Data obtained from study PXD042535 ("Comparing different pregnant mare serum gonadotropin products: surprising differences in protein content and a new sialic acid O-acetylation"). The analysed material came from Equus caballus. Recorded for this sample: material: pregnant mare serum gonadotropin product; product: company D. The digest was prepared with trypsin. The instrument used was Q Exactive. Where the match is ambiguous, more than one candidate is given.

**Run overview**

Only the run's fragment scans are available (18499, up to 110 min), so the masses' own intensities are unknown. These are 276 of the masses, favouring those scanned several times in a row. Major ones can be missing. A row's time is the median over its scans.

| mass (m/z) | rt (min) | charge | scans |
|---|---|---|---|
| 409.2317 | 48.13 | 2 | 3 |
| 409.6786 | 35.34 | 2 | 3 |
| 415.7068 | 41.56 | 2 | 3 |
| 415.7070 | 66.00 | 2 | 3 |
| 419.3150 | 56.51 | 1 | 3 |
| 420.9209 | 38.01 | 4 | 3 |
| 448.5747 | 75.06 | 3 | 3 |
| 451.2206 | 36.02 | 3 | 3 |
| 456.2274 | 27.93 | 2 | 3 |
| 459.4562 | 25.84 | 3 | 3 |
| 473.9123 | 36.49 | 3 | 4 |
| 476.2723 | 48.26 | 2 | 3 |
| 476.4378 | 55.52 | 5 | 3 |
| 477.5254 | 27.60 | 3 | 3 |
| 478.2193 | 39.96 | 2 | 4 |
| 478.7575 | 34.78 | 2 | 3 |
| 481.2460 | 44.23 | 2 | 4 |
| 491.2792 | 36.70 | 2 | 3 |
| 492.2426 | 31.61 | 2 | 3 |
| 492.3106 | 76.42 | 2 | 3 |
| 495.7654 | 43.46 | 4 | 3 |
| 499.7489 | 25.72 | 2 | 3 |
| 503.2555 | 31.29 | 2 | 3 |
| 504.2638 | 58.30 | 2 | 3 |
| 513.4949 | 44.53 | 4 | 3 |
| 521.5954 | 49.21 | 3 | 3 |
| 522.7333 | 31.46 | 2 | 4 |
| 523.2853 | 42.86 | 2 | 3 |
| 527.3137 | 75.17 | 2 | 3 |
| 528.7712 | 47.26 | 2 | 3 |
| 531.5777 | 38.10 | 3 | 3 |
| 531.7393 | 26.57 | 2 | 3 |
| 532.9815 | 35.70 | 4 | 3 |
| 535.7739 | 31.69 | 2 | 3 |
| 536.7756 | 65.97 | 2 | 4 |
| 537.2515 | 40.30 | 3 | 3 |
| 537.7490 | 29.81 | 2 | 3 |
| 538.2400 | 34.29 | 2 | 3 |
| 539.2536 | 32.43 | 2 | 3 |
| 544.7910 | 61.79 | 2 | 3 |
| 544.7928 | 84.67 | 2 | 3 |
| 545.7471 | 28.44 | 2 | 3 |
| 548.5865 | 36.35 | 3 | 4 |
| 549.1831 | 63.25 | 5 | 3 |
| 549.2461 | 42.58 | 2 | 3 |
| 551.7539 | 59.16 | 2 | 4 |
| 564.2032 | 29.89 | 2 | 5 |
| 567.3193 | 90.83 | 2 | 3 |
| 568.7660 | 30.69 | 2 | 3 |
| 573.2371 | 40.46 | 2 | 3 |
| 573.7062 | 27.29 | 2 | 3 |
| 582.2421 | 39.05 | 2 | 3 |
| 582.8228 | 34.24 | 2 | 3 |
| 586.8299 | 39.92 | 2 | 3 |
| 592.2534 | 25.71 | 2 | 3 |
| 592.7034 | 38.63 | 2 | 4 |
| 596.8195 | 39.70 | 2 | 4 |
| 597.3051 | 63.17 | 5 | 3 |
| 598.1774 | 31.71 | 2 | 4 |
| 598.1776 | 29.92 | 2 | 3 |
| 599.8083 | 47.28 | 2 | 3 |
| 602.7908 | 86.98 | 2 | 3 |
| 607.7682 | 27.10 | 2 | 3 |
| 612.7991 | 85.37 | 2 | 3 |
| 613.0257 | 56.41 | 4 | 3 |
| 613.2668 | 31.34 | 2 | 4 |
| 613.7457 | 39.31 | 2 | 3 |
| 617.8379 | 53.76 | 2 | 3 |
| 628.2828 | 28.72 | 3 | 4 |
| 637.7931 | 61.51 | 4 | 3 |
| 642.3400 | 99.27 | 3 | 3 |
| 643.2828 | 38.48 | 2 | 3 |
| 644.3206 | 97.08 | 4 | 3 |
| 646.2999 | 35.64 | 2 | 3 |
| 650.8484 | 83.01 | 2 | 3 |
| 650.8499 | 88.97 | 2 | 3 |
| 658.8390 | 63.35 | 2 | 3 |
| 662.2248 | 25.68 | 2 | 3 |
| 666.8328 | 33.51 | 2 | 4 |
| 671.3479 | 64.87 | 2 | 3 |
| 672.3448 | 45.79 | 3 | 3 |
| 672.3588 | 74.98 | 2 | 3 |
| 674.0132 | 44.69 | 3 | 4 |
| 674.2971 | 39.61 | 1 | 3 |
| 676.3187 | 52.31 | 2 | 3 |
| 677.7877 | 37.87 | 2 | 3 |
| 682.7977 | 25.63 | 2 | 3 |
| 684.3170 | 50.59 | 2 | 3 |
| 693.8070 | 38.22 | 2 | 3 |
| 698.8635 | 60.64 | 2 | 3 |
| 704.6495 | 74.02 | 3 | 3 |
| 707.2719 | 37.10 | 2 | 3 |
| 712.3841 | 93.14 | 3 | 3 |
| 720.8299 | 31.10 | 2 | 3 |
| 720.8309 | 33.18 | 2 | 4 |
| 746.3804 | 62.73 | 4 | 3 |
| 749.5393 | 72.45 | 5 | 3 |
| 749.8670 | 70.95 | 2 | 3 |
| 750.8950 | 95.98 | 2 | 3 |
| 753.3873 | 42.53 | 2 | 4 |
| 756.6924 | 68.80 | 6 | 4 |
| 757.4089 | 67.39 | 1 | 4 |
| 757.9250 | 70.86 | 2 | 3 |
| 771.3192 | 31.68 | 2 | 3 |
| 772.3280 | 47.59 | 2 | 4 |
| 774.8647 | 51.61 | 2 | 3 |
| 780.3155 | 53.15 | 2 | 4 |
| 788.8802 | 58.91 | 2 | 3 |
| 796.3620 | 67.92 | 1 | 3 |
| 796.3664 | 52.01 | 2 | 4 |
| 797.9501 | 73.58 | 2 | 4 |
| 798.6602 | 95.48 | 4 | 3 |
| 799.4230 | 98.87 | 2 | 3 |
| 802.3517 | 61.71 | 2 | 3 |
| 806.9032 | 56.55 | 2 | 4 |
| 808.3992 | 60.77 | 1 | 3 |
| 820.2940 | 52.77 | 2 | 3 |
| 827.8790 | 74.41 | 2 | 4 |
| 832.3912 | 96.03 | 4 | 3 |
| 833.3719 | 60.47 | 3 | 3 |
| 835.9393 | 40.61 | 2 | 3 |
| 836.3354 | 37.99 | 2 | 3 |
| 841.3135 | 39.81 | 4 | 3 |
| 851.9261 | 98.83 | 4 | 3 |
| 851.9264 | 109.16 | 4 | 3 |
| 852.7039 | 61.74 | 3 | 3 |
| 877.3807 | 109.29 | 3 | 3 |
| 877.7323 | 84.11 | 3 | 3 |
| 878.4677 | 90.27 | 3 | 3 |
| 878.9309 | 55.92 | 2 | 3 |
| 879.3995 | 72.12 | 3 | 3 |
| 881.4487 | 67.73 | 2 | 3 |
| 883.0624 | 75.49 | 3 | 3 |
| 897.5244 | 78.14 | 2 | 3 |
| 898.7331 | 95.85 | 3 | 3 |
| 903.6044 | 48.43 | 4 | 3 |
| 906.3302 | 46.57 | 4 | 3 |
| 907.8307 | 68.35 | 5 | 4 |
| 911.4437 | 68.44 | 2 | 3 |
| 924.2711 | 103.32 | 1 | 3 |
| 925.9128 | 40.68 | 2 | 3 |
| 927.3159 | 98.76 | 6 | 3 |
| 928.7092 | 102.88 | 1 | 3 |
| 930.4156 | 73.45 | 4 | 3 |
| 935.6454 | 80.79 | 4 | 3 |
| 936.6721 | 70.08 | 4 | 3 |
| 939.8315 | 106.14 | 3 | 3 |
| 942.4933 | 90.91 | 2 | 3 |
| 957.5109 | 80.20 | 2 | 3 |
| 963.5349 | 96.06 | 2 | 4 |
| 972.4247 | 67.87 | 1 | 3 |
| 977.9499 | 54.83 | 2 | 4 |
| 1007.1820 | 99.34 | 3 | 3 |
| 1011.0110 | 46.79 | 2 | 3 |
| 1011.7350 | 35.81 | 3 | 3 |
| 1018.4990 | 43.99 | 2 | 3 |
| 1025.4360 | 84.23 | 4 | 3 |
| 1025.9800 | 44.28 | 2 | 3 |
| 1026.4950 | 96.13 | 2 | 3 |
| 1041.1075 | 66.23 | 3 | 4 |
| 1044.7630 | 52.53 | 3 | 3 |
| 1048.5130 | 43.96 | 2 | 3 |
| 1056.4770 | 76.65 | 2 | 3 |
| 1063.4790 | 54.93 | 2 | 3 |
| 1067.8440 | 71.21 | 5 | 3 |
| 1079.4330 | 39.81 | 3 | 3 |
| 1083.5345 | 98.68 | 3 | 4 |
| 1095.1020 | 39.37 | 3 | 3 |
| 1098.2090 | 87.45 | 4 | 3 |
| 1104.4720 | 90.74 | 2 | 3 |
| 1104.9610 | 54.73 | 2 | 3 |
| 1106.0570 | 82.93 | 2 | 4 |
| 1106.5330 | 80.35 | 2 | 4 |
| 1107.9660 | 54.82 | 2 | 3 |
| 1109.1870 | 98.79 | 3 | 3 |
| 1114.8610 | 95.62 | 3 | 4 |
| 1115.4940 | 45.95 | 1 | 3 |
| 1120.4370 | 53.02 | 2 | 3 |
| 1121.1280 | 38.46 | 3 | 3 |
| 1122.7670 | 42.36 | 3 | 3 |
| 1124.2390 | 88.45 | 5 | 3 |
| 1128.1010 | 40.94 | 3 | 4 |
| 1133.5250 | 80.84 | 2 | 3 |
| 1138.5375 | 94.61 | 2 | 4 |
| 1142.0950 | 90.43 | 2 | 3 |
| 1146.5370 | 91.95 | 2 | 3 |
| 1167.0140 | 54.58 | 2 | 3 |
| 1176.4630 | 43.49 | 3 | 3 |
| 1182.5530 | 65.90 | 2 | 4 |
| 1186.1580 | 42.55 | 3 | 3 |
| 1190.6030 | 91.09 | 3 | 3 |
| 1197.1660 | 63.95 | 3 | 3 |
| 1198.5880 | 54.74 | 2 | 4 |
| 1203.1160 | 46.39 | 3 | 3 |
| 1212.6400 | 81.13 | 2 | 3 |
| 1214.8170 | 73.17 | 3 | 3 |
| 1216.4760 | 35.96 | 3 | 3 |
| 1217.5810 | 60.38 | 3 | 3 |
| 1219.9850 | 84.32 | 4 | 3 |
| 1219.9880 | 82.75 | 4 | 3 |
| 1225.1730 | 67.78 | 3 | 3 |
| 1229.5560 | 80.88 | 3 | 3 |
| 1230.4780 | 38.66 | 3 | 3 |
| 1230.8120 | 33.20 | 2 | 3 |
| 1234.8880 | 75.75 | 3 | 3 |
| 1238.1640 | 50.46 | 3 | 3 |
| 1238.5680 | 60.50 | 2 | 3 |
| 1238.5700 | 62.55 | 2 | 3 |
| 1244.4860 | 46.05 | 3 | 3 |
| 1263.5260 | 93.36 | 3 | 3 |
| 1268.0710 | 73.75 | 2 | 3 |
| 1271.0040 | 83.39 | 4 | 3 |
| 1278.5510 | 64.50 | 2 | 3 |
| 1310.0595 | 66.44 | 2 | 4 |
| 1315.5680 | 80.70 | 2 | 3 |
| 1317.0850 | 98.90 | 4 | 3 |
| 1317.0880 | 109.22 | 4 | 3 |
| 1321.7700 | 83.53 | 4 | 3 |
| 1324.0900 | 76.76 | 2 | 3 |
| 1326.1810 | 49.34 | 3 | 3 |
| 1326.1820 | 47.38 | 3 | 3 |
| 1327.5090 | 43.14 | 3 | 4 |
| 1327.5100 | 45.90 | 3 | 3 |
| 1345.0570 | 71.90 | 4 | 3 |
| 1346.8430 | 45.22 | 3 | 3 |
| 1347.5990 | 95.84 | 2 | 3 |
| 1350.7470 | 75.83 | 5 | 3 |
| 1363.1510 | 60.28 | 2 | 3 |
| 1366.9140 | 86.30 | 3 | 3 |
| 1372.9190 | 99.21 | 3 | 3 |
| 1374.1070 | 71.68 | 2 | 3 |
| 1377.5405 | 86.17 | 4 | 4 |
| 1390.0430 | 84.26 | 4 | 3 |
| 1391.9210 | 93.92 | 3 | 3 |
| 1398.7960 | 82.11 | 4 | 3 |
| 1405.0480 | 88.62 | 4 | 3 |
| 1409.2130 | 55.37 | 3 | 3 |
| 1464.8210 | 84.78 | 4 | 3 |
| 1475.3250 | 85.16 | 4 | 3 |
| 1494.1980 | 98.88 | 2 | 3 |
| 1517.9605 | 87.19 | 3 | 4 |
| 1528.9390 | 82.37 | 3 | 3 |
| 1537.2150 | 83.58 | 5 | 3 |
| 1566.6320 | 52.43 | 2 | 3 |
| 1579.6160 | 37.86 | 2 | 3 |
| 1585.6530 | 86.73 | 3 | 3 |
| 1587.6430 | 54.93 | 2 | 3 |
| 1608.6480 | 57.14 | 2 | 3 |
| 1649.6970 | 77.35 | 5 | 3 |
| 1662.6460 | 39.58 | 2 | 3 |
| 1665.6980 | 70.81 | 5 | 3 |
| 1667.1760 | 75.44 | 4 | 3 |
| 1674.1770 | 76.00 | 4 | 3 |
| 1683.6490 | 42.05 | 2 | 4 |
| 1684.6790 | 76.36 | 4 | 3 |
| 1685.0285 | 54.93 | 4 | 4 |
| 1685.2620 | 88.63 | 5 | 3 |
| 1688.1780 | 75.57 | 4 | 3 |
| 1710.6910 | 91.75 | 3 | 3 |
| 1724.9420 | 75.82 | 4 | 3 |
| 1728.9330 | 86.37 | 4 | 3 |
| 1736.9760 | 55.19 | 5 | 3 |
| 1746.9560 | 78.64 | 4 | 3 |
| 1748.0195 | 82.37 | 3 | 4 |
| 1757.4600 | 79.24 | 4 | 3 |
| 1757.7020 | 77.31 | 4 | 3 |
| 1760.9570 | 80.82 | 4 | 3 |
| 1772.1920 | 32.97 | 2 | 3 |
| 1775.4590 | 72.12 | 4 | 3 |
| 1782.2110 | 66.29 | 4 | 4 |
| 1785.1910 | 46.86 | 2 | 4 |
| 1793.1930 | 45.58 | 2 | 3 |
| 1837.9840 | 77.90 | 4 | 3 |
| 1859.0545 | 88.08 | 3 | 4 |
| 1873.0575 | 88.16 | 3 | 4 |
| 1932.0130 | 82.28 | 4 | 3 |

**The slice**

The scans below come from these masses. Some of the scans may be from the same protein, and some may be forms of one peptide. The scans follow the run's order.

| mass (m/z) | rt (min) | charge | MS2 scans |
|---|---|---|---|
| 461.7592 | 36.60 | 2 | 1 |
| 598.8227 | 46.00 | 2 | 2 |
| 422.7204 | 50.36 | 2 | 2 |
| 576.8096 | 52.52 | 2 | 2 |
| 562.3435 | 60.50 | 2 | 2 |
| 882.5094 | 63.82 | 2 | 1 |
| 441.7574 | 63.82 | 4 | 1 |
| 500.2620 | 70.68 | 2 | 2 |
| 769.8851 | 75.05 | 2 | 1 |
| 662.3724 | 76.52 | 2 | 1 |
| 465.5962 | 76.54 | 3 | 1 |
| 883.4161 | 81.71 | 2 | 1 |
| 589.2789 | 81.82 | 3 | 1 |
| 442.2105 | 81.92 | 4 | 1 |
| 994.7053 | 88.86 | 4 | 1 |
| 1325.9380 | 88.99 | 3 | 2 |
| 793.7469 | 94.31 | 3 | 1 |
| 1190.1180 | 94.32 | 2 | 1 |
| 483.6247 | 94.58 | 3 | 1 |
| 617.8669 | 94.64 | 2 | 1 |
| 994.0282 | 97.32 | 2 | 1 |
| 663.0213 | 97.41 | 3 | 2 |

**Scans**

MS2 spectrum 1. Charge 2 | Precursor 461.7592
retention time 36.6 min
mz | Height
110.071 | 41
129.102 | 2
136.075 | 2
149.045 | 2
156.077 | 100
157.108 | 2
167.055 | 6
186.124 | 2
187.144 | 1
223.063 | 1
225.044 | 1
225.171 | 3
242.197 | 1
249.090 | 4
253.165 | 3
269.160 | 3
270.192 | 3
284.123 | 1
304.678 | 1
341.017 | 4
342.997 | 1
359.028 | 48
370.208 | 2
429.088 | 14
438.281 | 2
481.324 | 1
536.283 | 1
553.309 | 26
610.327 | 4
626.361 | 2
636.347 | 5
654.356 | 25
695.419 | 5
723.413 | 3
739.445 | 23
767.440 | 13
Likeliest peptide: RLPADTIH
Confidence: secure
From: Leucine rich alpha-2-glycoprotein 1 (LRG1, A0A9L0T558)
Peak assignments:
y1 156.077
y2 269.160
y3 370.208
b2 270.192
b4 438.281
b5 553.309
b6 654.356
b7 767.440
b2-NH3 253.165
b5-NH3 536.283
b6-H2O 636.347
a2 242.197
a6 626.361
a7 739.445
internal PAD 284.123
H immonium 110.071

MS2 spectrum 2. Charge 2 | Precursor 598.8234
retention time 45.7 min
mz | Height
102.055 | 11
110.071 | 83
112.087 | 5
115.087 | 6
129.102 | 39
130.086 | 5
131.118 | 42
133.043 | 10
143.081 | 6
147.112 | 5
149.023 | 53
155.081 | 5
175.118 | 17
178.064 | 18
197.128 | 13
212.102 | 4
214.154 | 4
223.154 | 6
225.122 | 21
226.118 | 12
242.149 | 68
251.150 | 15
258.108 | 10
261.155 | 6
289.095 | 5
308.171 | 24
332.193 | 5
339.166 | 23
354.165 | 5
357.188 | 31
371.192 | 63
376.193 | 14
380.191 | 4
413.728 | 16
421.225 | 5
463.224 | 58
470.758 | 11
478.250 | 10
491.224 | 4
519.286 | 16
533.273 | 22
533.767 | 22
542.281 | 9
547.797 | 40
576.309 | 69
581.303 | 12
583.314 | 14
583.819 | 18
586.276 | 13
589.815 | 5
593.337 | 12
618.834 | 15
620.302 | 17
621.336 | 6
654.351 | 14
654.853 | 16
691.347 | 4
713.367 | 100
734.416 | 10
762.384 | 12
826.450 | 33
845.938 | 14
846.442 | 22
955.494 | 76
Likeliest peptide: LQELHLSSNR
Confidence: secure
From: Leucine rich alpha-2-glycoprotein 1 (LRG1, A0A9L0T558)
Peak assignments:
y1 175.118
y3 376.193
y4 463.224
y5 576.309
y6 713.367
y6++ 357.188
y7 826.450
y7++ 413.728
y8 955.494
y8++ 478.250
y9++ 542.281
b2 242.149
b3 371.192
b5 621.336
b6 734.416
y9-H2O++ 533.273
y9-NH3++ 533.767
b2-NH3 225.122
b3-NH3 354.165
a2 214.154
a5 593.337
precursor-H2O++ 589.815
internal LH-CO 223.154
internal LH 251.150
internal QE 258.108
internal ELH 380.191
E immonium 102.055
H immonium 110.071
R-NH3 immonium 112.087

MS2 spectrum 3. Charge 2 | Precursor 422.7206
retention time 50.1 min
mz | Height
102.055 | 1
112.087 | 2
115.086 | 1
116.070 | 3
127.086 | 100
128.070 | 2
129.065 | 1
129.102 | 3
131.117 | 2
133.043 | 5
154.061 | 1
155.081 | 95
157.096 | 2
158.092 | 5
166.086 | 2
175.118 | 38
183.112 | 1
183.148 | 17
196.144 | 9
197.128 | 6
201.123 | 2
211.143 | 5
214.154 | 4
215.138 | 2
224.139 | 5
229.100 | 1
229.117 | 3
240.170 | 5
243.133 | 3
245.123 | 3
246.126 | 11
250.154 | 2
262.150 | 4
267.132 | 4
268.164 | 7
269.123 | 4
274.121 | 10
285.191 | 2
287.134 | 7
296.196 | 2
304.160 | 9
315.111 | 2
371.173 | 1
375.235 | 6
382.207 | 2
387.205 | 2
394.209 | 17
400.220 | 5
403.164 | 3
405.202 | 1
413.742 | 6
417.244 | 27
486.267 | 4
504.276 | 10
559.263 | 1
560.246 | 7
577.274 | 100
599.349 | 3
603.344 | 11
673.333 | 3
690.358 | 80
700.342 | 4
Likeliest peptide: GPLC[Carbamidomethyl]LER
Confidence: secure
From: Leucine rich alpha-2-glycoprotein 1 (LRG1, A0A9L0T558)
Peak assignments:
y1 175.118
y2 304.160
y3 417.244
y4 577.274
y5 690.358
y6++ 394.209
b2 155.081
b3 268.164
y1-NH3 158.092
y2-NH3 287.134
y3-NH3 400.220
y4-H2O 559.263
y4-NH3 560.246
y5-NH3 673.333
b3-H2O 250.154
a2 127.086
a3 240.170
internal PL-CO 183.148
internal PL 211.143
internal LE-CO 215.138
internal LE 243.133
internal LC[Carbamidomethyl]-CO 246.126
internal LC[Carbamidomethyl] 274.121
internal PLC[Carbamidomethyl] 371.173
internal LC[Carbamidomethyl]L 387.205
internal C[Carbamidomethyl]LE 403.164
E immonium 102.055
R-NH3 immonium 112.087
C(cam) immonium 133.043

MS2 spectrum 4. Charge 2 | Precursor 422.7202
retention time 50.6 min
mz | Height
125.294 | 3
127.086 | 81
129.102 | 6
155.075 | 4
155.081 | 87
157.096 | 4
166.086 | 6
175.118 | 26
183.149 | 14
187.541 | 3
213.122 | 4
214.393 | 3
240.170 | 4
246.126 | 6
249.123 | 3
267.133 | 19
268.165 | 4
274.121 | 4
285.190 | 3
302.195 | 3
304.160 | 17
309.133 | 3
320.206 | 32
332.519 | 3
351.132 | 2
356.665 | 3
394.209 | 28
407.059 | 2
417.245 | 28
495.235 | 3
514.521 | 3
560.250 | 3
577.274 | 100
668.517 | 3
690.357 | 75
The same precursor as scan 3. The peaks in common include scan 3's b2, b3, y1, y2, y3, y4, y5 and y6++.
Likeliest peptide: GPLC[Carbamidomethyl]LER
Confidence: secure
From: Leucine rich alpha-2-glycoprotein 1 (LRG1, A0A9L0T558)
Peak assignments:
y1 175.118
y2 304.160
y3 417.245
y4 577.274
y5 690.357
y6++ 394.209
b2 155.081
b3 268.165
y4-NH3 560.250
a2 127.086
a3 240.170
internal LC[Carbamidomethyl]-CO 246.126
internal LC[Carbamidomethyl] 274.121

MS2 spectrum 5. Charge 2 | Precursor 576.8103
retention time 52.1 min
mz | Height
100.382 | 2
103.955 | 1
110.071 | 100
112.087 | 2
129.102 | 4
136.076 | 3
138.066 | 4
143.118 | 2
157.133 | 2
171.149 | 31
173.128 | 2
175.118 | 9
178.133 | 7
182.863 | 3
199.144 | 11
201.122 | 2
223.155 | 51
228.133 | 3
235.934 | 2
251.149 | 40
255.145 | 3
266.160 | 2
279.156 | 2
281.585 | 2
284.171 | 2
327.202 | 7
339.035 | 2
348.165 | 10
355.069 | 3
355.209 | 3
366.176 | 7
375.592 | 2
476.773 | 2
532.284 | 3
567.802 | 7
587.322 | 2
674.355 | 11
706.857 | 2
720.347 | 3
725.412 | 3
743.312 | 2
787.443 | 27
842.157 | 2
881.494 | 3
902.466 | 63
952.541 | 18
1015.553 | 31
Likeliest peptide: HLDLSGNQLR
Confidence: secure
From: Leucine rich alpha-2-glycoprotein 1 (LRG1, A0A9L0T558)
Peak assignments:
y1 175.118
y5 587.322
y6 674.355
y7 787.443
y8 902.466
y9 1015.553
b2 251.149
b3 366.176
b3-H2O 348.165
a2 223.155
precursor-H2O++ 567.802
internal LS-CO 173.128
internal LS 201.122
H immonium 110.071
R-NH3 immonium 112.087

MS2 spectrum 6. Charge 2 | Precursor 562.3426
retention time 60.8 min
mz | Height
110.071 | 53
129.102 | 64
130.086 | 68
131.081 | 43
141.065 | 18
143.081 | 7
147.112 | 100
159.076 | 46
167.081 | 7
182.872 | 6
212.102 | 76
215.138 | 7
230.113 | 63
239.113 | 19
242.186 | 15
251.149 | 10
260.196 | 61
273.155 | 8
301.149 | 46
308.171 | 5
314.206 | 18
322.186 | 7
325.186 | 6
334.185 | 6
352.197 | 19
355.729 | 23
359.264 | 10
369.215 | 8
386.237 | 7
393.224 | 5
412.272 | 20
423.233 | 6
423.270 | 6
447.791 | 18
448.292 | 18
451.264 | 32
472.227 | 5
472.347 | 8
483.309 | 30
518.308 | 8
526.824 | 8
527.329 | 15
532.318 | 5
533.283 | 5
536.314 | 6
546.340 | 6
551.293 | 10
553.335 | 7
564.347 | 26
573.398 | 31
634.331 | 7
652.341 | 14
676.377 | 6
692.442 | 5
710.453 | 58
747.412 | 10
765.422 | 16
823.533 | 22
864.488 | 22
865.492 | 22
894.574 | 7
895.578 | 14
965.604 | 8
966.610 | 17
Likeliest peptide: ASAALHTLVLK
Confidence: probable
From: Leucine rich alpha-2-glycoprotein 1 (LRG1, A0A9L0T558)
Peak assignments:
y1 147.112
y2 260.196
y3 359.264
y4 472.347
y5 573.398
y6 710.453
y6++ 355.729
y7 823.533
y7++ 412.272
y8 894.574
y8++ 447.791
y9 965.604
y9++ 483.309
y10++ 526.824
b2 159.076
b3 230.113
b4 301.149
b6 551.293
b7 652.341
b8 765.422
b9 864.488
y1-H2O 129.102
y1-NH3 130.086
y2-H2O 242.186
y6-H2O 692.442
y10-NH3++ 518.308
b2-H2O 141.065
b3-H2O 212.102
b6-H2O 533.283
b7-H2O 634.331
b8-H2O 747.412
a2 131.081
a4 273.155
precursor-H2O++ 553.335
internal AA 143.081
internal TL 215.138
internal HT 239.113
internal LH 251.149
internal TLV 314.206
internal ALH 322.186
internal LHT-H2O 334.185
internal LHT 352.197
internal AALH 393.224
internal ALHT 423.233
internal HTLV 451.264
H immonium 110.071
y8++ iso1 448.292
b9 iso1 865.492

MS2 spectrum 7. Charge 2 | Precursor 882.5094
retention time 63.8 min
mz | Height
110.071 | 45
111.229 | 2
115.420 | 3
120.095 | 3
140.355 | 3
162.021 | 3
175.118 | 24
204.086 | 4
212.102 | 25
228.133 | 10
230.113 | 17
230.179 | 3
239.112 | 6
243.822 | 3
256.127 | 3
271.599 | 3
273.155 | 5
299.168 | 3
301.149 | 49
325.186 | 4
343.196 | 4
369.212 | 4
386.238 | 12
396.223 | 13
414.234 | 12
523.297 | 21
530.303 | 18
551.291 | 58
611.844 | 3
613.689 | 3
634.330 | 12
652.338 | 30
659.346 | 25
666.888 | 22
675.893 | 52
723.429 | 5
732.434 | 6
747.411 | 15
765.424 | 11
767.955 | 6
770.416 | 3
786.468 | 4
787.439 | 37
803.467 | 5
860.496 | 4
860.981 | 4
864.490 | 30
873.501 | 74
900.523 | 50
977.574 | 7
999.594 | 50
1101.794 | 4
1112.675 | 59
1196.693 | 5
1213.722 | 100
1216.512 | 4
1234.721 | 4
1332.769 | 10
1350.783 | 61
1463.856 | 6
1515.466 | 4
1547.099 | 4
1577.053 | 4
Relative to scan 6, this peptide measures about 640.33 Da heavier. Shared peaks include scan 6's b3, b4, b6, b7, b8 and b9. Moved by the same mass: that scan's y1 to 787.439 (y6 here), y2 to 900.523 (y7 here), y3 to 999.594 (y8 here), y4 to 1112.675 (y9 here), y5 to 1213.722 (y10 here).
Likeliest peptide: ASAALHTLVLKENQLR
Confidence: secure
From: Leucine rich alpha-2-glycoprotein 1 (LRG1, A0A9L0T558)
Peak assignments:
y1 175.118
y4 530.303
y5 659.346
y6 787.439
y7 900.523
y8 999.594
y9 1112.675
y10 1213.722
y11 1350.783
y11++ 675.893
y12 1463.856
y12++ 732.434
y13++ 767.955
y14++ 803.467
b3 230.113
b4 301.149
b5 414.234
b6 551.291
b7 652.338
b8 765.424
b9 864.490
b10 977.574
b12 1234.721
y6-NH3 770.416
y10-NH3 1196.693
y11-H2O 1332.769
y11-H2O++ 666.888
y12-H2O++ 723.429
b3-H2O 212.102
b5-H2O 396.223
b7-H2O 634.330
b8-H2O 747.411
a4 273.155
a5 386.238
a6 523.297
precursor-H2O++ 873.501
internal HT 239.112
internal SAAL 343.196
H immonium 110.071

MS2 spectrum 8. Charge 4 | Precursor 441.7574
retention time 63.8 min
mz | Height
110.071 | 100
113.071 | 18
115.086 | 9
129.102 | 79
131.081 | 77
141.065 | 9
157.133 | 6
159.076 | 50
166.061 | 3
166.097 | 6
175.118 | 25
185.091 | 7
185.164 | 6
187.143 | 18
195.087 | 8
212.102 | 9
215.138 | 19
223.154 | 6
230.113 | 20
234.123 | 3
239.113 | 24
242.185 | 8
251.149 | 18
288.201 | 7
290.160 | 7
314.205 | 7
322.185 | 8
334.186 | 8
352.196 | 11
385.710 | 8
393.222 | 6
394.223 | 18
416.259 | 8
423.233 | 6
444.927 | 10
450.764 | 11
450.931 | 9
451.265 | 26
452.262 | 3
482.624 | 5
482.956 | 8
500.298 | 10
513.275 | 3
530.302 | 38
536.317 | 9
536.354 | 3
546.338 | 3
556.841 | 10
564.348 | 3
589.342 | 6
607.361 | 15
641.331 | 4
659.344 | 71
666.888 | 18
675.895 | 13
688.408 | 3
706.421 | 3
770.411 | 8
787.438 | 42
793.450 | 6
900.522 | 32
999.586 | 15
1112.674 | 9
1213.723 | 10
The same neutral mass as scan 7, in a different charge state and at about the same time. Recurring here: scan 7's y4, y5, y6, y7, y8, y9, y10 and y11++.
Likeliest peptide: ASAALHTLVLKENQLR
Confidence: secure
From: Leucine rich alpha-2-glycoprotein 1 (LRG1, A0A9L0T558)
Peak assignments:
y1 175.118
y2 288.201
y3 416.259
y4 530.302
y5 659.344
y6 787.438
y6++ 394.223
y7 900.522
y7++ 450.764
y8 999.586
y8++ 500.298
y9 1112.674
y9++ 556.841
y10 1213.723
y10++ 607.361
y11++ 675.895
y11+++ 450.931
b2 159.076
b3 230.113
y4-NH3 513.275
y5-H2O 641.331
y6-NH3 770.411
y6-NH3++ 385.710
y11-H2O++ 666.888
b2-H2O 141.065
b3-H2O 212.102
a2 131.081
internal TL-CO 187.143
internal TL 215.138
internal LH-CO 223.154
internal HT 239.113
internal LK 242.185
internal LH 251.149
internal TLV 314.205
internal ALH 322.185
internal LHT-H2O 334.186
internal LHT 352.196
internal AALH 393.222
internal ALHT 423.233
internal HTLV 451.265
H immonium 110.071

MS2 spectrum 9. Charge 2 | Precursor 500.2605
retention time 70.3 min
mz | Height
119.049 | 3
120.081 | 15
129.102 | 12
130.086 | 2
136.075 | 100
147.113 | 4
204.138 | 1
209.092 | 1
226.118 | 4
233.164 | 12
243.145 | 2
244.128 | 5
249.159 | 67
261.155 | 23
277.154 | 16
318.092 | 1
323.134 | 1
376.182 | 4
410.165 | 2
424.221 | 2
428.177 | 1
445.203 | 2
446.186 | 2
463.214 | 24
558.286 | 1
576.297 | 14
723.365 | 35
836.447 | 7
Likeliest peptide: YLFLSDNK
Confidence: secure
From: Leucine rich alpha-2-glycoprotein 1 (LRG1, A0A9L0T558)
Peak assignments:
y1 147.113
y2 261.155
y3 376.182
y4 463.214
y5 576.297
y6 723.365
y7 836.447
b2 277.154
b3 424.221
y1-H2O 129.102
y1-NH3 130.086
y2-H2O 243.145
y2-NH3 244.128
y4-H2O 445.203
y4-NH3 446.186
y5-H2O 558.286
a2 249.159
F immonium 120.081
Y immonium 136.075

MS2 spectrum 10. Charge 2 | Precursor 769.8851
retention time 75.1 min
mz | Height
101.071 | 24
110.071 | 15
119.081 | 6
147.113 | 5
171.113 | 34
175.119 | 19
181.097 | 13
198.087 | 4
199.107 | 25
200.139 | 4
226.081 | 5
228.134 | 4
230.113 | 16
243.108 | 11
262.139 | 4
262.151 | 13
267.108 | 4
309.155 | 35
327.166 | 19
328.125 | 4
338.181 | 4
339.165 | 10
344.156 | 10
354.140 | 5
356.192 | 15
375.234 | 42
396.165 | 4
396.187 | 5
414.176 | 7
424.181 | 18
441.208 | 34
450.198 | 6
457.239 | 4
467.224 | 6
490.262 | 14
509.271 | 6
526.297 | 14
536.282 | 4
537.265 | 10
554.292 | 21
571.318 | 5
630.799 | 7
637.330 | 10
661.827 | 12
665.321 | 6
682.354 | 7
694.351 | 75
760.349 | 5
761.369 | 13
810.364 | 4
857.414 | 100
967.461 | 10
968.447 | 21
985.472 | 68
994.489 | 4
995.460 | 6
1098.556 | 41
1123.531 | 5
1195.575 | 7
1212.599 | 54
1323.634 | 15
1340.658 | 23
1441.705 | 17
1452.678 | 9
Likeliest peptide: PTQNLQYGFDLSR
Confidence: secure
From: Leucine rich alpha-2-glycoprotein 1 (LRG1, A0A9L0T558)
Peak assignments:
y1 175.119
y2 262.151
y3 375.234
y4 490.262
y5 637.330
y6 694.351
y7 857.414
y8 985.472
y9 1098.556
y10 1212.599
y11 1340.658
y12 1441.705
b2 199.107
b3 327.166
b4 441.208
b5 554.292
b6 682.354
y6-NH3++ 339.165
y8-H2O 967.461
y8-NH3 968.447
y10-NH3 1195.575
y11-NH3 1323.634
y11-H2O++ 661.827
b2-H2O 181.097
b3-H2O 309.155
b4-NH3 424.181
b5-H2O 536.282
b5-NH3 537.265
b6-NH3 665.321
a2 171.113
a5 526.297
precursor-NH3++ 761.369
internal NL-CO 200.139
internal NL 228.134
internal TQ 230.113
internal QN 243.108
internal TQN 344.156
internal QNL 356.192
internal TQNL 457.239
Q immonium 101.071

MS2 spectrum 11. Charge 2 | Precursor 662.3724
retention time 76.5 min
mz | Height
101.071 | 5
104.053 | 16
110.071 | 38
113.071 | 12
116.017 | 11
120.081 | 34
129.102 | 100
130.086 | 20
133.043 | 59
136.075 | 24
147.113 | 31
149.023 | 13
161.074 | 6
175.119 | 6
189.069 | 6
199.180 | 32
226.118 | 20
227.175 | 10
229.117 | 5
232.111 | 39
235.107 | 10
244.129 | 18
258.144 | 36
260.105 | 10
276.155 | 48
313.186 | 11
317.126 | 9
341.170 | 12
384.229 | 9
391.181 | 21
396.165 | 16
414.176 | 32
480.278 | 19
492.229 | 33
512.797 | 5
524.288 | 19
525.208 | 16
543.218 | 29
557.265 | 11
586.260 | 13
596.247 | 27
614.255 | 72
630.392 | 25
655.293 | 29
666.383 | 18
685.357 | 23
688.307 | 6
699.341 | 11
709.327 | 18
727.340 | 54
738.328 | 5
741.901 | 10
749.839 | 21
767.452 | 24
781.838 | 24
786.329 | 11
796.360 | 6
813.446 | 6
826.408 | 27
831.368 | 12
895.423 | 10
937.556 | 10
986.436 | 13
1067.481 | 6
Likeliest peptide: LDASGLHGLTALR
Confidence: favoured
From: Leucine rich alpha-2-glycoprotein 1 (LRG1, A0A9L0T558), if the peptide is right
Peak assignments:
y1 175.119
y6 630.392
y7 767.452
y7++ 384.229
y9 937.556
y10++ 512.797
b2 229.117
H immonium 110.071

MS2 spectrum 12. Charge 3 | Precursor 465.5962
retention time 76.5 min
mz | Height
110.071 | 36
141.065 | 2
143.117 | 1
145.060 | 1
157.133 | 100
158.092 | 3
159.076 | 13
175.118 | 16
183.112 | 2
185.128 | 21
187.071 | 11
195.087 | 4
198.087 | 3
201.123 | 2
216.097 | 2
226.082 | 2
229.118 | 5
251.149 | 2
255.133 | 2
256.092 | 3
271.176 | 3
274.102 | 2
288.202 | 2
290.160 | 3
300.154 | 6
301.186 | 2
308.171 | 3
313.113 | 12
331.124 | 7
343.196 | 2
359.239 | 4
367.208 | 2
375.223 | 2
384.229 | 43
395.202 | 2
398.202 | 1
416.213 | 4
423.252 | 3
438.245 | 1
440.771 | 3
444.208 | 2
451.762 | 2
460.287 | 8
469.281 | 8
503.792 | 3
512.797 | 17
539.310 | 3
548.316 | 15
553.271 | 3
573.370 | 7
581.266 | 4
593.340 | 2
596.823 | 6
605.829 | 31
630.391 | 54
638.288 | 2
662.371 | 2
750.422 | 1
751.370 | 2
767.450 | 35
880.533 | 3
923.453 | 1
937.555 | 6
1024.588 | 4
Likeliest peptide: ALDASGLHGLTALR
Confidence: secure
From: Leucine rich alpha-2-glycoprotein 1 (LRG1, A0A9L0T558)
Peak assignments:
y1 175.118
y2 288.202
y3 359.239
y4 460.287
y5 573.370
y6 630.391
y7 767.450
y7++ 384.229
y8 880.533
y8++ 440.771
y9 937.555
y9++ 469.281
y10 1024.588
y10++ 512.797
y11++ 548.316
y12++ 605.829
y13++ 662.371
b2 185.128
b3 300.154
y1-NH3 158.092
y2-NH3 271.176
y7-NH3 750.422
y7-H2O++ 375.223
y10-H2O++ 503.792
y11-H2O++ 539.310
y12-H2O++ 596.823
a2 157.133
internal AS-H2O 141.065
internal SG 145.060
internal AS 159.076
internal DA 187.071
internal HG 195.087
internal ASG-H2O 198.087
internal LD-CO 201.123
internal ASG 216.097
internal LD 229.118
internal LH 251.149
internal DAS-H2O 256.092
internal DAS 274.102
internal GLH 308.171
internal DASG 331.124
internal GLTA 343.196
internal SGLH 395.202
H immonium 110.071

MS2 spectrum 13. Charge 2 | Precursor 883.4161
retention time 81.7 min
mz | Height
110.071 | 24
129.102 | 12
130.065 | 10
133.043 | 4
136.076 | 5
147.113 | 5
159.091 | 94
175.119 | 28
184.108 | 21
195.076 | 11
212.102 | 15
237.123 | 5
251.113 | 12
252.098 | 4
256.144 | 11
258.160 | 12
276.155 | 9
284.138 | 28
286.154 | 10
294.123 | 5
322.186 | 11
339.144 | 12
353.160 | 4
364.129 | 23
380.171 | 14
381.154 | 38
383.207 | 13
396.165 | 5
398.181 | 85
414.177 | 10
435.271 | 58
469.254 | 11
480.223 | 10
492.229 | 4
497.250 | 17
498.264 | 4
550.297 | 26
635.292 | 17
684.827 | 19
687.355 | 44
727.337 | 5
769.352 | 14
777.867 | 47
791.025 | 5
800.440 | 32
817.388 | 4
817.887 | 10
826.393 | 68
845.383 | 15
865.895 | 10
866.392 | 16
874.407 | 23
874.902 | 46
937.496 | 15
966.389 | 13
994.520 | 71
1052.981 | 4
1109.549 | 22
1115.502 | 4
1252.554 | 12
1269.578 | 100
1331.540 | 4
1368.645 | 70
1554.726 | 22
Likeliest peptide: NPWVC[Carbamidomethyl]DGHLHDLFR
Confidence: secure
From: Leucine rich alpha-2-glycoprotein 1 (LRG1, A0A9L0T558)
Peak assignments:
y1 175.119
y2 322.186
y3 435.271
y4 550.297
y5 687.355
y6 800.440
y7 937.496
y7++ 469.254
y8 994.520
y9 1109.549
y10 1269.578
y10++ 635.292
y11 1368.645
y11++ 684.827
y12 1554.726
y12++ 777.867
y13++ 826.393
b2 212.102
b3 398.181
b4 497.250
b8 966.389
y10-NH3 1252.554
y12-NH3++ 769.352
y13-H2O++ 817.388
b2-NH3 195.076
b3-H2O 380.171
b3-NH3 381.154
b4-NH3 480.223
a2 184.108
precursor-H2O++ 874.407
precursor-NH3++ 874.902
internal PW-CO 256.144
internal WV-CO 258.160
internal PW 284.138
internal WV 286.154
internal PWV 383.207
H immonium 110.071
C(cam) immonium 133.043
W immonium 159.091

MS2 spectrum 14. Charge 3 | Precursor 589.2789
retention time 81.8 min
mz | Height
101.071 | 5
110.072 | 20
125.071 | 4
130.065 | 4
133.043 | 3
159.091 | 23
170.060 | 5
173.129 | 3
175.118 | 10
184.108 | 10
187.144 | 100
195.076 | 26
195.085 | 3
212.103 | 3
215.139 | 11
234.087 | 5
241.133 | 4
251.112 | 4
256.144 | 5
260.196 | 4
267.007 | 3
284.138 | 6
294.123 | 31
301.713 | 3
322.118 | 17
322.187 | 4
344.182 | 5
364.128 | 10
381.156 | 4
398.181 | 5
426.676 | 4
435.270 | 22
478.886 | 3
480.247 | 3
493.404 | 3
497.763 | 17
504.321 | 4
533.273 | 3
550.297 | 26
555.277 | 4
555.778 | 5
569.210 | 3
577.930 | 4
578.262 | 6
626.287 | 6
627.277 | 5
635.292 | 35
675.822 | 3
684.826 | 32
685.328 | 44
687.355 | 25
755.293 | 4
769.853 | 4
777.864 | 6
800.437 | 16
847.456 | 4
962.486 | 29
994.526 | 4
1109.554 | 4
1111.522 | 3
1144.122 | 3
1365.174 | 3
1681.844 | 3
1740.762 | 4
The same neutral mass as scan 13, in a different charge state and at about the same time. The peaks in common include that scan's y4, y5, y6, y8, y9, y10++, y11++ and y12++.
Likeliest peptide: NPWVC[Carbamidomethyl]DGHLHDLFR
Confidence: secure
From: Leucine rich alpha-2-glycoprotein 1 (LRG1, A0A9L0T558)
Peak assignments:
y1 175.118
y2 322.187
y3 435.270
y4 550.297
y5 687.355
y5++ 344.182
y6 800.437
y8 994.526
y8++ 497.763
y9 1109.554
y9++ 555.277
y10++ 635.292
y11++ 684.826
y12++ 777.864
b2 212.103
b3 398.181
y4-NH3 533.273
y10-H2O++ 626.287
y11-H2O++ 675.822
b2-NH3 195.076
b3-NH3 381.156
a2 184.108
internal GH 195.085
internal PW-CO 256.144
internal PW 284.138
H immonium 110.072
C(cam) immonium 133.043
W immonium 159.091
y9++ iso1 555.778
y11++ iso1 685.328

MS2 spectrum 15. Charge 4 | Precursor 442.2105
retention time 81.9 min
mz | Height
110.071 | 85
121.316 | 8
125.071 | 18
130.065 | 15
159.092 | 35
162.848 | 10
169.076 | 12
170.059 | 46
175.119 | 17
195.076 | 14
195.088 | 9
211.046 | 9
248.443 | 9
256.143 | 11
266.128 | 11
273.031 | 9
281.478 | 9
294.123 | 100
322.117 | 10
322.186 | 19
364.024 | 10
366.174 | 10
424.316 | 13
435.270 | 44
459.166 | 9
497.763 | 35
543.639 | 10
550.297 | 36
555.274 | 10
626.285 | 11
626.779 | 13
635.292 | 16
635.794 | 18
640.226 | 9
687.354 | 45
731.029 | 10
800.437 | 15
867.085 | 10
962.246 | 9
The same neutral mass as scan 14, at another charge and at about the same time. Shared peaks include that scan's y2, y3, y4, y5, y6, y8++, y9++ and y10++.
Likeliest peptide: NPWVC[Carbamidomethyl]DGHLHDLFR
Confidence: secure
From: Leucine rich alpha-2-glycoprotein 1 (LRG1, A0A9L0T558)
Peak assignments:
y1 175.119
y2 322.186
y3 435.270
y4 550.297
y5 687.354
y6 800.437
y8++ 497.763
y9++ 555.274
y10++ 635.292
y10-H2O++ 626.285
y10-NH3++ 626.779
b2-NH3 195.076
internal GH 195.088
internal LHD 366.174
H immonium 110.071
W immonium 159.092
y10++ iso1 635.794

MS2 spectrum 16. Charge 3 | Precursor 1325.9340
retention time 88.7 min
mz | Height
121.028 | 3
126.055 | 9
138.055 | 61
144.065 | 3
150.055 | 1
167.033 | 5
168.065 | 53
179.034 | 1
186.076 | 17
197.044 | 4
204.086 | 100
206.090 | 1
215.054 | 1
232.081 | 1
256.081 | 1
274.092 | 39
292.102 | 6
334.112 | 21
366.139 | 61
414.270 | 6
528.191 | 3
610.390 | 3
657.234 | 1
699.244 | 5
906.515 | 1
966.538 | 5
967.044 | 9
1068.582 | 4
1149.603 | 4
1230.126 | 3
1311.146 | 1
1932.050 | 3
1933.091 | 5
Likeliest peptide: no peptide assigned

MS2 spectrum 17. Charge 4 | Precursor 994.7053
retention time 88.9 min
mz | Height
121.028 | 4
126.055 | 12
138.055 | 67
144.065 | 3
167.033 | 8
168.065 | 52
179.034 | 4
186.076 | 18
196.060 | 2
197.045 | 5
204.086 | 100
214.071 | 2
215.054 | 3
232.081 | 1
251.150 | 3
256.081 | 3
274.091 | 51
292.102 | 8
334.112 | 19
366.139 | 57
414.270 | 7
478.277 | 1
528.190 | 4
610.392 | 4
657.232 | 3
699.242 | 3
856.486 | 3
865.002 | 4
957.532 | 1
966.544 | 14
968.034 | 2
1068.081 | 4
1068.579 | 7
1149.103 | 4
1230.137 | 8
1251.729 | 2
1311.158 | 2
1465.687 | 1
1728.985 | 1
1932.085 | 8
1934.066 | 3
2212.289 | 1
Likeliest peptide: LHN[Glycan:HexNAc5Hex4NeuAc2]LSAELLQPVPGLK picked at isotope +1
Confidence: probable
From: Leucine rich alpha-2-glycoprotein 1 (LRG1, A0A9L0T558)
Peak assignments:
y4 414.270
y6 610.392
y12 1251.729
b2 251.150
b4 478.277
HexNAc fragment oxonium 138.055
HexNAc fragment oxonium 144.065
HexNAc-2H2O oxonium 168.065
HexNAc-H2O oxonium 186.076
HexNAc oxonium 204.086
NeuAc-H2O oxonium 274.091
NeuAc oxonium 292.102
HexHexNAc oxonium 366.139
Hex2HexNAc oxonium 528.190
HexHexNAcNeuAc oxonium 657.232
Y0++ 865.002
Y1++ 966.544
Y2++ 1068.081
Y3++ 1149.103
Y4++ 1230.137
Y5++ 1311.158
Y0 1728.985
Y1 1932.085
Y2++ iso1 1068.579

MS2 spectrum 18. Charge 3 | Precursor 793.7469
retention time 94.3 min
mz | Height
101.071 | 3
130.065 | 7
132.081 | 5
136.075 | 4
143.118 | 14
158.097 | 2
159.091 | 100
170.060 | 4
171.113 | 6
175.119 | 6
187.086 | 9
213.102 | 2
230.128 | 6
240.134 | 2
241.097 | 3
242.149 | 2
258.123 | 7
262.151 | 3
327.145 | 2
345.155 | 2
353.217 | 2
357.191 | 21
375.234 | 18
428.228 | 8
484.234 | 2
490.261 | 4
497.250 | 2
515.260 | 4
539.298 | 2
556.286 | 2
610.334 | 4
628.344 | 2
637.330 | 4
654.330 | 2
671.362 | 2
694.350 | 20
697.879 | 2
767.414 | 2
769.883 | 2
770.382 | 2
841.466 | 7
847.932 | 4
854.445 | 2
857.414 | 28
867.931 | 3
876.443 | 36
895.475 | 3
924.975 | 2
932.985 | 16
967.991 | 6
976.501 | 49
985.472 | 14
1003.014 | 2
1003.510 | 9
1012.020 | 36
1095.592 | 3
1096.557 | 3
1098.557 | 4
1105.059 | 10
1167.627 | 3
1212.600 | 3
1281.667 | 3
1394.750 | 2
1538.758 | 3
Compared with scan 10, this peptide measures about 840.46 Da heavier. Shared peaks include that scan's y3, y4, y5, y6, y7, y8, y9 and y10. Moved by the same mass: that scan's b3 to 1167.627 (b11 here), b4 to 1281.667 (b12 here), b5 to 1394.750 (b13 here).
Likeliest peptide: GLWASLGRPTQNLQYGFDLSR
Confidence: secure
From: Leucine rich alpha-2-glycoprotein 1 (LRG1, A0A9L0T558)
Peak assignments:
y1 175.119
y2 262.151
y3 375.234
y4 490.261
y5 637.330
y6 694.350
y7 857.414
y8 985.472
y9 1098.557
y10 1212.600
y13 1538.758
y13++ 769.883
y14++ 847.932
y15++ 876.443
y16++ 932.985
y17++ 976.501
y18++ 1012.020
y19++ 1105.059
b2 171.113
b3 357.191
b4 428.228
b5 515.260
b6 628.344
b8 841.466
b11 1167.627
b12 1281.667
b13 1394.750
b13++ 697.879
y8-H2O++ 484.234
y15-NH3++ 867.931
y17-NH3++ 967.991
y18-NH3++ 1003.510
b5-H2O 497.250
b6-H2O 610.334
a2 143.118
internal WA-CO 230.128
internal LQ 242.149
internal WA 258.123
internal WAS-H2O 327.145
internal WAS 345.155
Q immonium 101.071
Y immonium 136.075
W immonium 159.091
y13++ iso1 770.382

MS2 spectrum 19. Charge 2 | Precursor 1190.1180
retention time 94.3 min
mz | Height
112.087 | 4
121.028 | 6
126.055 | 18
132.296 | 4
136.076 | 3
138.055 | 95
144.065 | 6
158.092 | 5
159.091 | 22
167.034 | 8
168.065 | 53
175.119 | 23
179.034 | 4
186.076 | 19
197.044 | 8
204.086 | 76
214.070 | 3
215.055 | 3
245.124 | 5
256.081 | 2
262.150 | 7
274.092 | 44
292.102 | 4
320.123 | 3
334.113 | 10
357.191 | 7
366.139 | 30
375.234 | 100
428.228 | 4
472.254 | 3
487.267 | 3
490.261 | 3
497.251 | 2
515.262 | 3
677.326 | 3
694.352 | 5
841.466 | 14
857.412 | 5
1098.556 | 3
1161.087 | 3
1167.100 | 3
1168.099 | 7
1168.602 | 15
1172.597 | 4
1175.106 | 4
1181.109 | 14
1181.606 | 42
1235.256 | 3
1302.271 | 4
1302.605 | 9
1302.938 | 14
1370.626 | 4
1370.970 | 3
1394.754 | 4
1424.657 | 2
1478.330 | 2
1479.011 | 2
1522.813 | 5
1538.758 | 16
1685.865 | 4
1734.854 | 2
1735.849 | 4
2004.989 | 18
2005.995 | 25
The same neutral mass as scan 18, in a different charge state and at about the same time. The peaks in common include scan 18's y1, y2, y3, y4, y6, y7, y9 and y13.
Likeliest peptide: GLWASLGRPTQNLQYGFDLSR
Confidence: secure
From: Leucine rich alpha-2-glycoprotein 1 (LRG1, A0A9L0T558)
Peak assignments:
y1 175.119
y2 262.150
y3 375.234
y4 490.261
y6 694.352
y7 857.412
y9 1098.556
y13 1538.758
b3 357.191
b4 428.228
b5 515.262
b8 841.466
b13 1394.754
b14 1522.813
b15 1685.865
b18 2004.989
y1-NH3 158.092
y2-NH3 245.124
y4-H2O 472.254
y6-NH3 677.326
y15-NH3 1734.854
y18-NH3 2005.995
b5-H2O 497.251
a5 487.267
precursor-H2O++ 1181.109
precursor-NH3++ 1181.606
internal GFD 320.123
R-NH3 immonium 112.087
Y immonium 136.076
W immonium 159.091
y15-NH3 iso1 1735.849

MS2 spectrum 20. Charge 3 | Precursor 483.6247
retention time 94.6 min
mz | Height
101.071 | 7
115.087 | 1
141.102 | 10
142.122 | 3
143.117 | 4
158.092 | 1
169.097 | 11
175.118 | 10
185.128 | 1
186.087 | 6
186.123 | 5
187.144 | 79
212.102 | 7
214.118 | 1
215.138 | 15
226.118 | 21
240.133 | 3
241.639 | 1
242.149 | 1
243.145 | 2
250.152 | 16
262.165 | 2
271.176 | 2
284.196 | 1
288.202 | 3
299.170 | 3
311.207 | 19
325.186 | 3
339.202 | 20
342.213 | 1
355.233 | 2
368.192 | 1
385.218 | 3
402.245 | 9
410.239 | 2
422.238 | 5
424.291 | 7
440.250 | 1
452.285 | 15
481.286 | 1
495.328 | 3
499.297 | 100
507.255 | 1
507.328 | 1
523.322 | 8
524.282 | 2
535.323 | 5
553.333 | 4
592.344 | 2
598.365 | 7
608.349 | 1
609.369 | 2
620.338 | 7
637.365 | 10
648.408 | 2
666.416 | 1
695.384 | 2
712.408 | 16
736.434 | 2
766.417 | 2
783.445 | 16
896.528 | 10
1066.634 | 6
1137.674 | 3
Likeliest peptide: TLPAGLLANVPNLR
Confidence: secure
From: Leucine rich alpha-2-glycoprotein 1 (LRG1, A0A9L0T558)
Peak assignments:
y1 175.118
y2 288.202
y3 402.245
y4 499.297
y4++ 250.152
y5 598.365
y6 712.408
y7 783.445
y8 896.528
y10 1066.634
y11 1137.674
b2 215.138
b5 440.250
b6 553.333
b7 666.416
y1-NH3 158.092
y2-NH3 271.176
y3-NH3 385.218
y4-H2O 481.286
y4-NH3++ 241.639
y6-NH3 695.384
y7-NH3 766.417
b5-H2O 422.238
b6-H2O 535.323
b7-H2O 648.408
a2 187.144
a3 284.196
internal PA-CO 141.102
internal PA 169.097
internal LA 185.128
internal AN 186.087
internal NV-CO 186.123
internal PN 212.102
internal NV 214.118
internal PAG 226.118
internal AGL 242.149
internal LAN 299.170
internal PNL 325.186
internal LPAG 339.202
internal AGLL 355.233
internal PAGLL 452.285
internal PAGLLA 523.322

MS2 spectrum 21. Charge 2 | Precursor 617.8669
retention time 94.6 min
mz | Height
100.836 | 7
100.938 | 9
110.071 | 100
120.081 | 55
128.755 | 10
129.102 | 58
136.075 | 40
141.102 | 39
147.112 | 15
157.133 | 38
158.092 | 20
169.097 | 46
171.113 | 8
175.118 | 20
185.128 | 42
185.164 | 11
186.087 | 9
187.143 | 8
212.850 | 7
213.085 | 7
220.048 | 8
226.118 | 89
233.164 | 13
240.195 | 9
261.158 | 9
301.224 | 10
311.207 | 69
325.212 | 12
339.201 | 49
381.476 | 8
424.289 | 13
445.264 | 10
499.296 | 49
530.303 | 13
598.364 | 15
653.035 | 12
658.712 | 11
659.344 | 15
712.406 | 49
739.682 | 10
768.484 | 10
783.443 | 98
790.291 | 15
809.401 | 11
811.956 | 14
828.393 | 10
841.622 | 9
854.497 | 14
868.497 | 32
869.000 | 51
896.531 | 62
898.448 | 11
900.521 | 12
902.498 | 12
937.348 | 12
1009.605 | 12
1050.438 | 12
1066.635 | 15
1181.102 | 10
Against scan 20, the neutral mass is about 214.13 Da lighter. Recurring here: that scan's y1, y4, y5, y6, y7, y8 and y10. Moved by the same mass: that scan's b5 to 226.118 (b3 here), b6 to 339.201 (b4 here).
Likeliest peptide: PAGLLANVPNLR
Confidence: secure
From: Leucine rich alpha-2-glycoprotein 1 (LRG1, A0A9L0T558)
Peak assignments:
y1 175.118
y4 499.296
y5 598.364
y6 712.406
y7 783.443
y8 896.531
y9 1009.605
y10 1066.635
b2 169.097
b3 226.118
b4 339.201
y1-NH3 158.092
a2 141.102
a4 311.207

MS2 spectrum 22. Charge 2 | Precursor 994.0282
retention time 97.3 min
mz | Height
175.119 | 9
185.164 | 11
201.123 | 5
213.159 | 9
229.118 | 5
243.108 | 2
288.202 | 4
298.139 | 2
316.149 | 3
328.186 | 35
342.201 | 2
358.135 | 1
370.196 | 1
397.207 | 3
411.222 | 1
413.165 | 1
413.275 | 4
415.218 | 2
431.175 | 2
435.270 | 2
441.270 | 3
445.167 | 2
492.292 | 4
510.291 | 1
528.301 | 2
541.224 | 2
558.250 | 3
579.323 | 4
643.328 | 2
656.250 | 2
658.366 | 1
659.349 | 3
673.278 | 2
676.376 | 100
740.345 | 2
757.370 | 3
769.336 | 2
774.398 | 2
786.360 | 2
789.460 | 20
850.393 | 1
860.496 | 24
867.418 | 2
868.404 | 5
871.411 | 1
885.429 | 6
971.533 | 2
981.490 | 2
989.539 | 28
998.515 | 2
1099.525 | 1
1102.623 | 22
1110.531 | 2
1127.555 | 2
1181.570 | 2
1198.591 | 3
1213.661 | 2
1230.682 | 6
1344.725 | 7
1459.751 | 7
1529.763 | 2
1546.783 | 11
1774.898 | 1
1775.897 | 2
Likeliest peptide: VLDLSDNQLEALPSGFLR
Confidence: secure
From: Leucine rich alpha-2-glycoprotein 1 (LRG1, A0A9L0T558)
Peak assignments:
y1 175.119
y2 288.202
y3 435.270
y4 492.292
y5 579.323
y6 676.376
y7 789.460
y8 860.496
y9 989.539
y10 1102.623
y11 1230.682
y12 1344.725
y13 1459.751
y14 1546.783
y16 1774.898
b2 213.159
b3 328.186
b4 441.270
b5 528.301
b6 643.328
b7 757.370
b8 885.429
b9 998.515
b10 1127.555
b11 1198.591
y6-H2O 658.366
y6-NH3 659.349
y9-H2O 971.533
y11-NH3 1213.661
y14-NH3 1529.763
b5-H2O 510.291
b7-NH3 740.345
b8-H2O 867.418
b8-NH3 868.404
b9-NH3 981.490
b10-NH3 1110.531
b11-NH3 1181.570
a2 185.164
a4 413.275
internal LS 201.123
internal LD 229.118
internal NQ 243.108
internal DLS-H2O 298.139
internal DLS 316.149
internal LDL 342.201
internal DNQ 358.135
internal EALP 411.222
internal DLSD 431.175
internal SDNQ 445.167
y16 iso1 1775.897

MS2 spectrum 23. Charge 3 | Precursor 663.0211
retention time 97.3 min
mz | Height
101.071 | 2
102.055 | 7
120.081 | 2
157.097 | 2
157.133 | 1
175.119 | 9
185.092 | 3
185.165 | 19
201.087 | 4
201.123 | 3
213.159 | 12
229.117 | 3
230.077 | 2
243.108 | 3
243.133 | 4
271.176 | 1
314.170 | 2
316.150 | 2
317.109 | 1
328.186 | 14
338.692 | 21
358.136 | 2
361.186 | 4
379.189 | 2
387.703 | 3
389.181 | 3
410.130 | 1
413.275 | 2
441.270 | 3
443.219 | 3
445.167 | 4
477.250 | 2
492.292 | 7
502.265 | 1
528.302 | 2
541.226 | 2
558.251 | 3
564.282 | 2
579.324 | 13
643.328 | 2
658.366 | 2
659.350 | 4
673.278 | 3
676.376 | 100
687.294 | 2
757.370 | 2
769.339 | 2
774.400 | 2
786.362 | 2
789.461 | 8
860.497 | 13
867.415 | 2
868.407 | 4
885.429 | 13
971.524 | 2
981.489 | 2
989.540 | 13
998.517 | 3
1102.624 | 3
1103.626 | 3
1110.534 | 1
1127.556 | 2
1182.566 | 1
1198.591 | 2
The same neutral mass as scan 22, in a different charge state and at about the same time. The peaks in common include that scan's y1, y4, y5, y6, y7, y8, y9 and y10.
Likeliest peptide: VLDLSDNQLEALPSGFLR
Confidence: secure
From: Leucine rich alpha-2-glycoprotein 1 (LRG1, A0A9L0T558)
Peak assignments:
y1 175.119
y4 492.292
y5 579.324
y6 676.376
y6++ 338.692
y7 789.461
y8 860.497
y9 989.540
y10 1102.624
b2 213.159
b3 328.186
b4 441.270
b5 528.302
b6 643.328
b7 757.370
b8 885.429
b9 998.517
b10 1127.556
b11 1198.591
y2-NH3 271.176
y6-H2O 658.366
y6-NH3 659.350
y9-H2O 971.524
b8-H2O 867.415
b8-NH3 868.407
b9-NH3 981.489
b10-NH3 1110.534
a2 185.165
a4 413.275
internal PS-CO 157.097
internal PS 185.092
internal EA 201.087
internal LS 201.123
internal LD 229.117
internal DN 230.077
internal NQ 243.108
internal LE 243.133
internal LEA 314.170
internal DLS 316.150
internal SDN 317.109
internal DNQ 358.136
internal PSGF 389.181
internal SDNQ 445.167
internal PSGFL 502.265
Q immonium 101.071
E immonium 102.055
F immonium 120.081
y10 iso1 1103.626

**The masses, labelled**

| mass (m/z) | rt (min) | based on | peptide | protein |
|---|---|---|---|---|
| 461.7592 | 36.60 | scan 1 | RLPADTIH | LRG1 |
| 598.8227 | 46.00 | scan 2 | LQELHLSSNR | LRG1 |
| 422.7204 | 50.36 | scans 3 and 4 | GPLC[Carbamidomethyl]LER | LRG1 |
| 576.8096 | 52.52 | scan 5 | HLDLSGNQLR | LRG1 |
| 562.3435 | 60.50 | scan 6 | ASAALHTLVLK | LRG1 |
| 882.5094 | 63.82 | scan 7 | ASAALHTLVLKENQLR | LRG1 |
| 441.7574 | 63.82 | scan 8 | ASAALHTLVLKENQLR | LRG1 |
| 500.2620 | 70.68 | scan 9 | YLFLSDNK | LRG1 |
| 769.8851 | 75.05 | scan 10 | PTQNLQYGFDLSR | LRG1 |
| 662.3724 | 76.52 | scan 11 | LDASGLHGLTALR (uncertain) | LRG1, if the peptide is right |
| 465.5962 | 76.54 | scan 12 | ALDASGLHGLTALR | LRG1 |
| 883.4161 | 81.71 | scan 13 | NPWVC[Carbamidomethyl]DGHLHDLFR | LRG1 |
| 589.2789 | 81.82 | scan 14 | NPWVC[Carbamidomethyl]DGHLHDLFR | LRG1 |
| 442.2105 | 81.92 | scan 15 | NPWVC[Carbamidomethyl]DGHLHDLFR | LRG1 |
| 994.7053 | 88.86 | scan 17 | LHN[Glycan:HexNAc5Hex4NeuAc2]LSAELLQPVPGLK picked at isotope +1 | LRG1 |
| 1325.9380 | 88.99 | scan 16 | unknown | - |
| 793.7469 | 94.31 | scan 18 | GLWASLGRPTQNLQYGFDLSR | LRG1 |
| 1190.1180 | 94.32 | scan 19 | GLWASLGRPTQNLQYGFDLSR | LRG1 |
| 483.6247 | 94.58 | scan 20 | TLPAGLLANVPNLR | LRG1 |
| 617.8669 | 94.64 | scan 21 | PAGLLANVPNLR | LRG1 |
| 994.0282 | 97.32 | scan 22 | VLDLSDNQLEALPSGFLR | LRG1 |
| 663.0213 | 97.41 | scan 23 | VLDLSDNQLEALPSGFLR | LRG1 |

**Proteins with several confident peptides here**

- Scans 1, 2, 3, 4, 5, 6, 7, 8, 9, 10, 12, 13, 14, 15, 17, 18, 19, 20, 21, 22 and 23: 15 peptides of Leucine rich alpha-2-glycoprotein 1 (LRG1, A0A9L0T558). These scans cover residues 160-167, 189-214, 233-311, 335-342 and 373-407 of its 442 residues. Scan 11 may belong here too.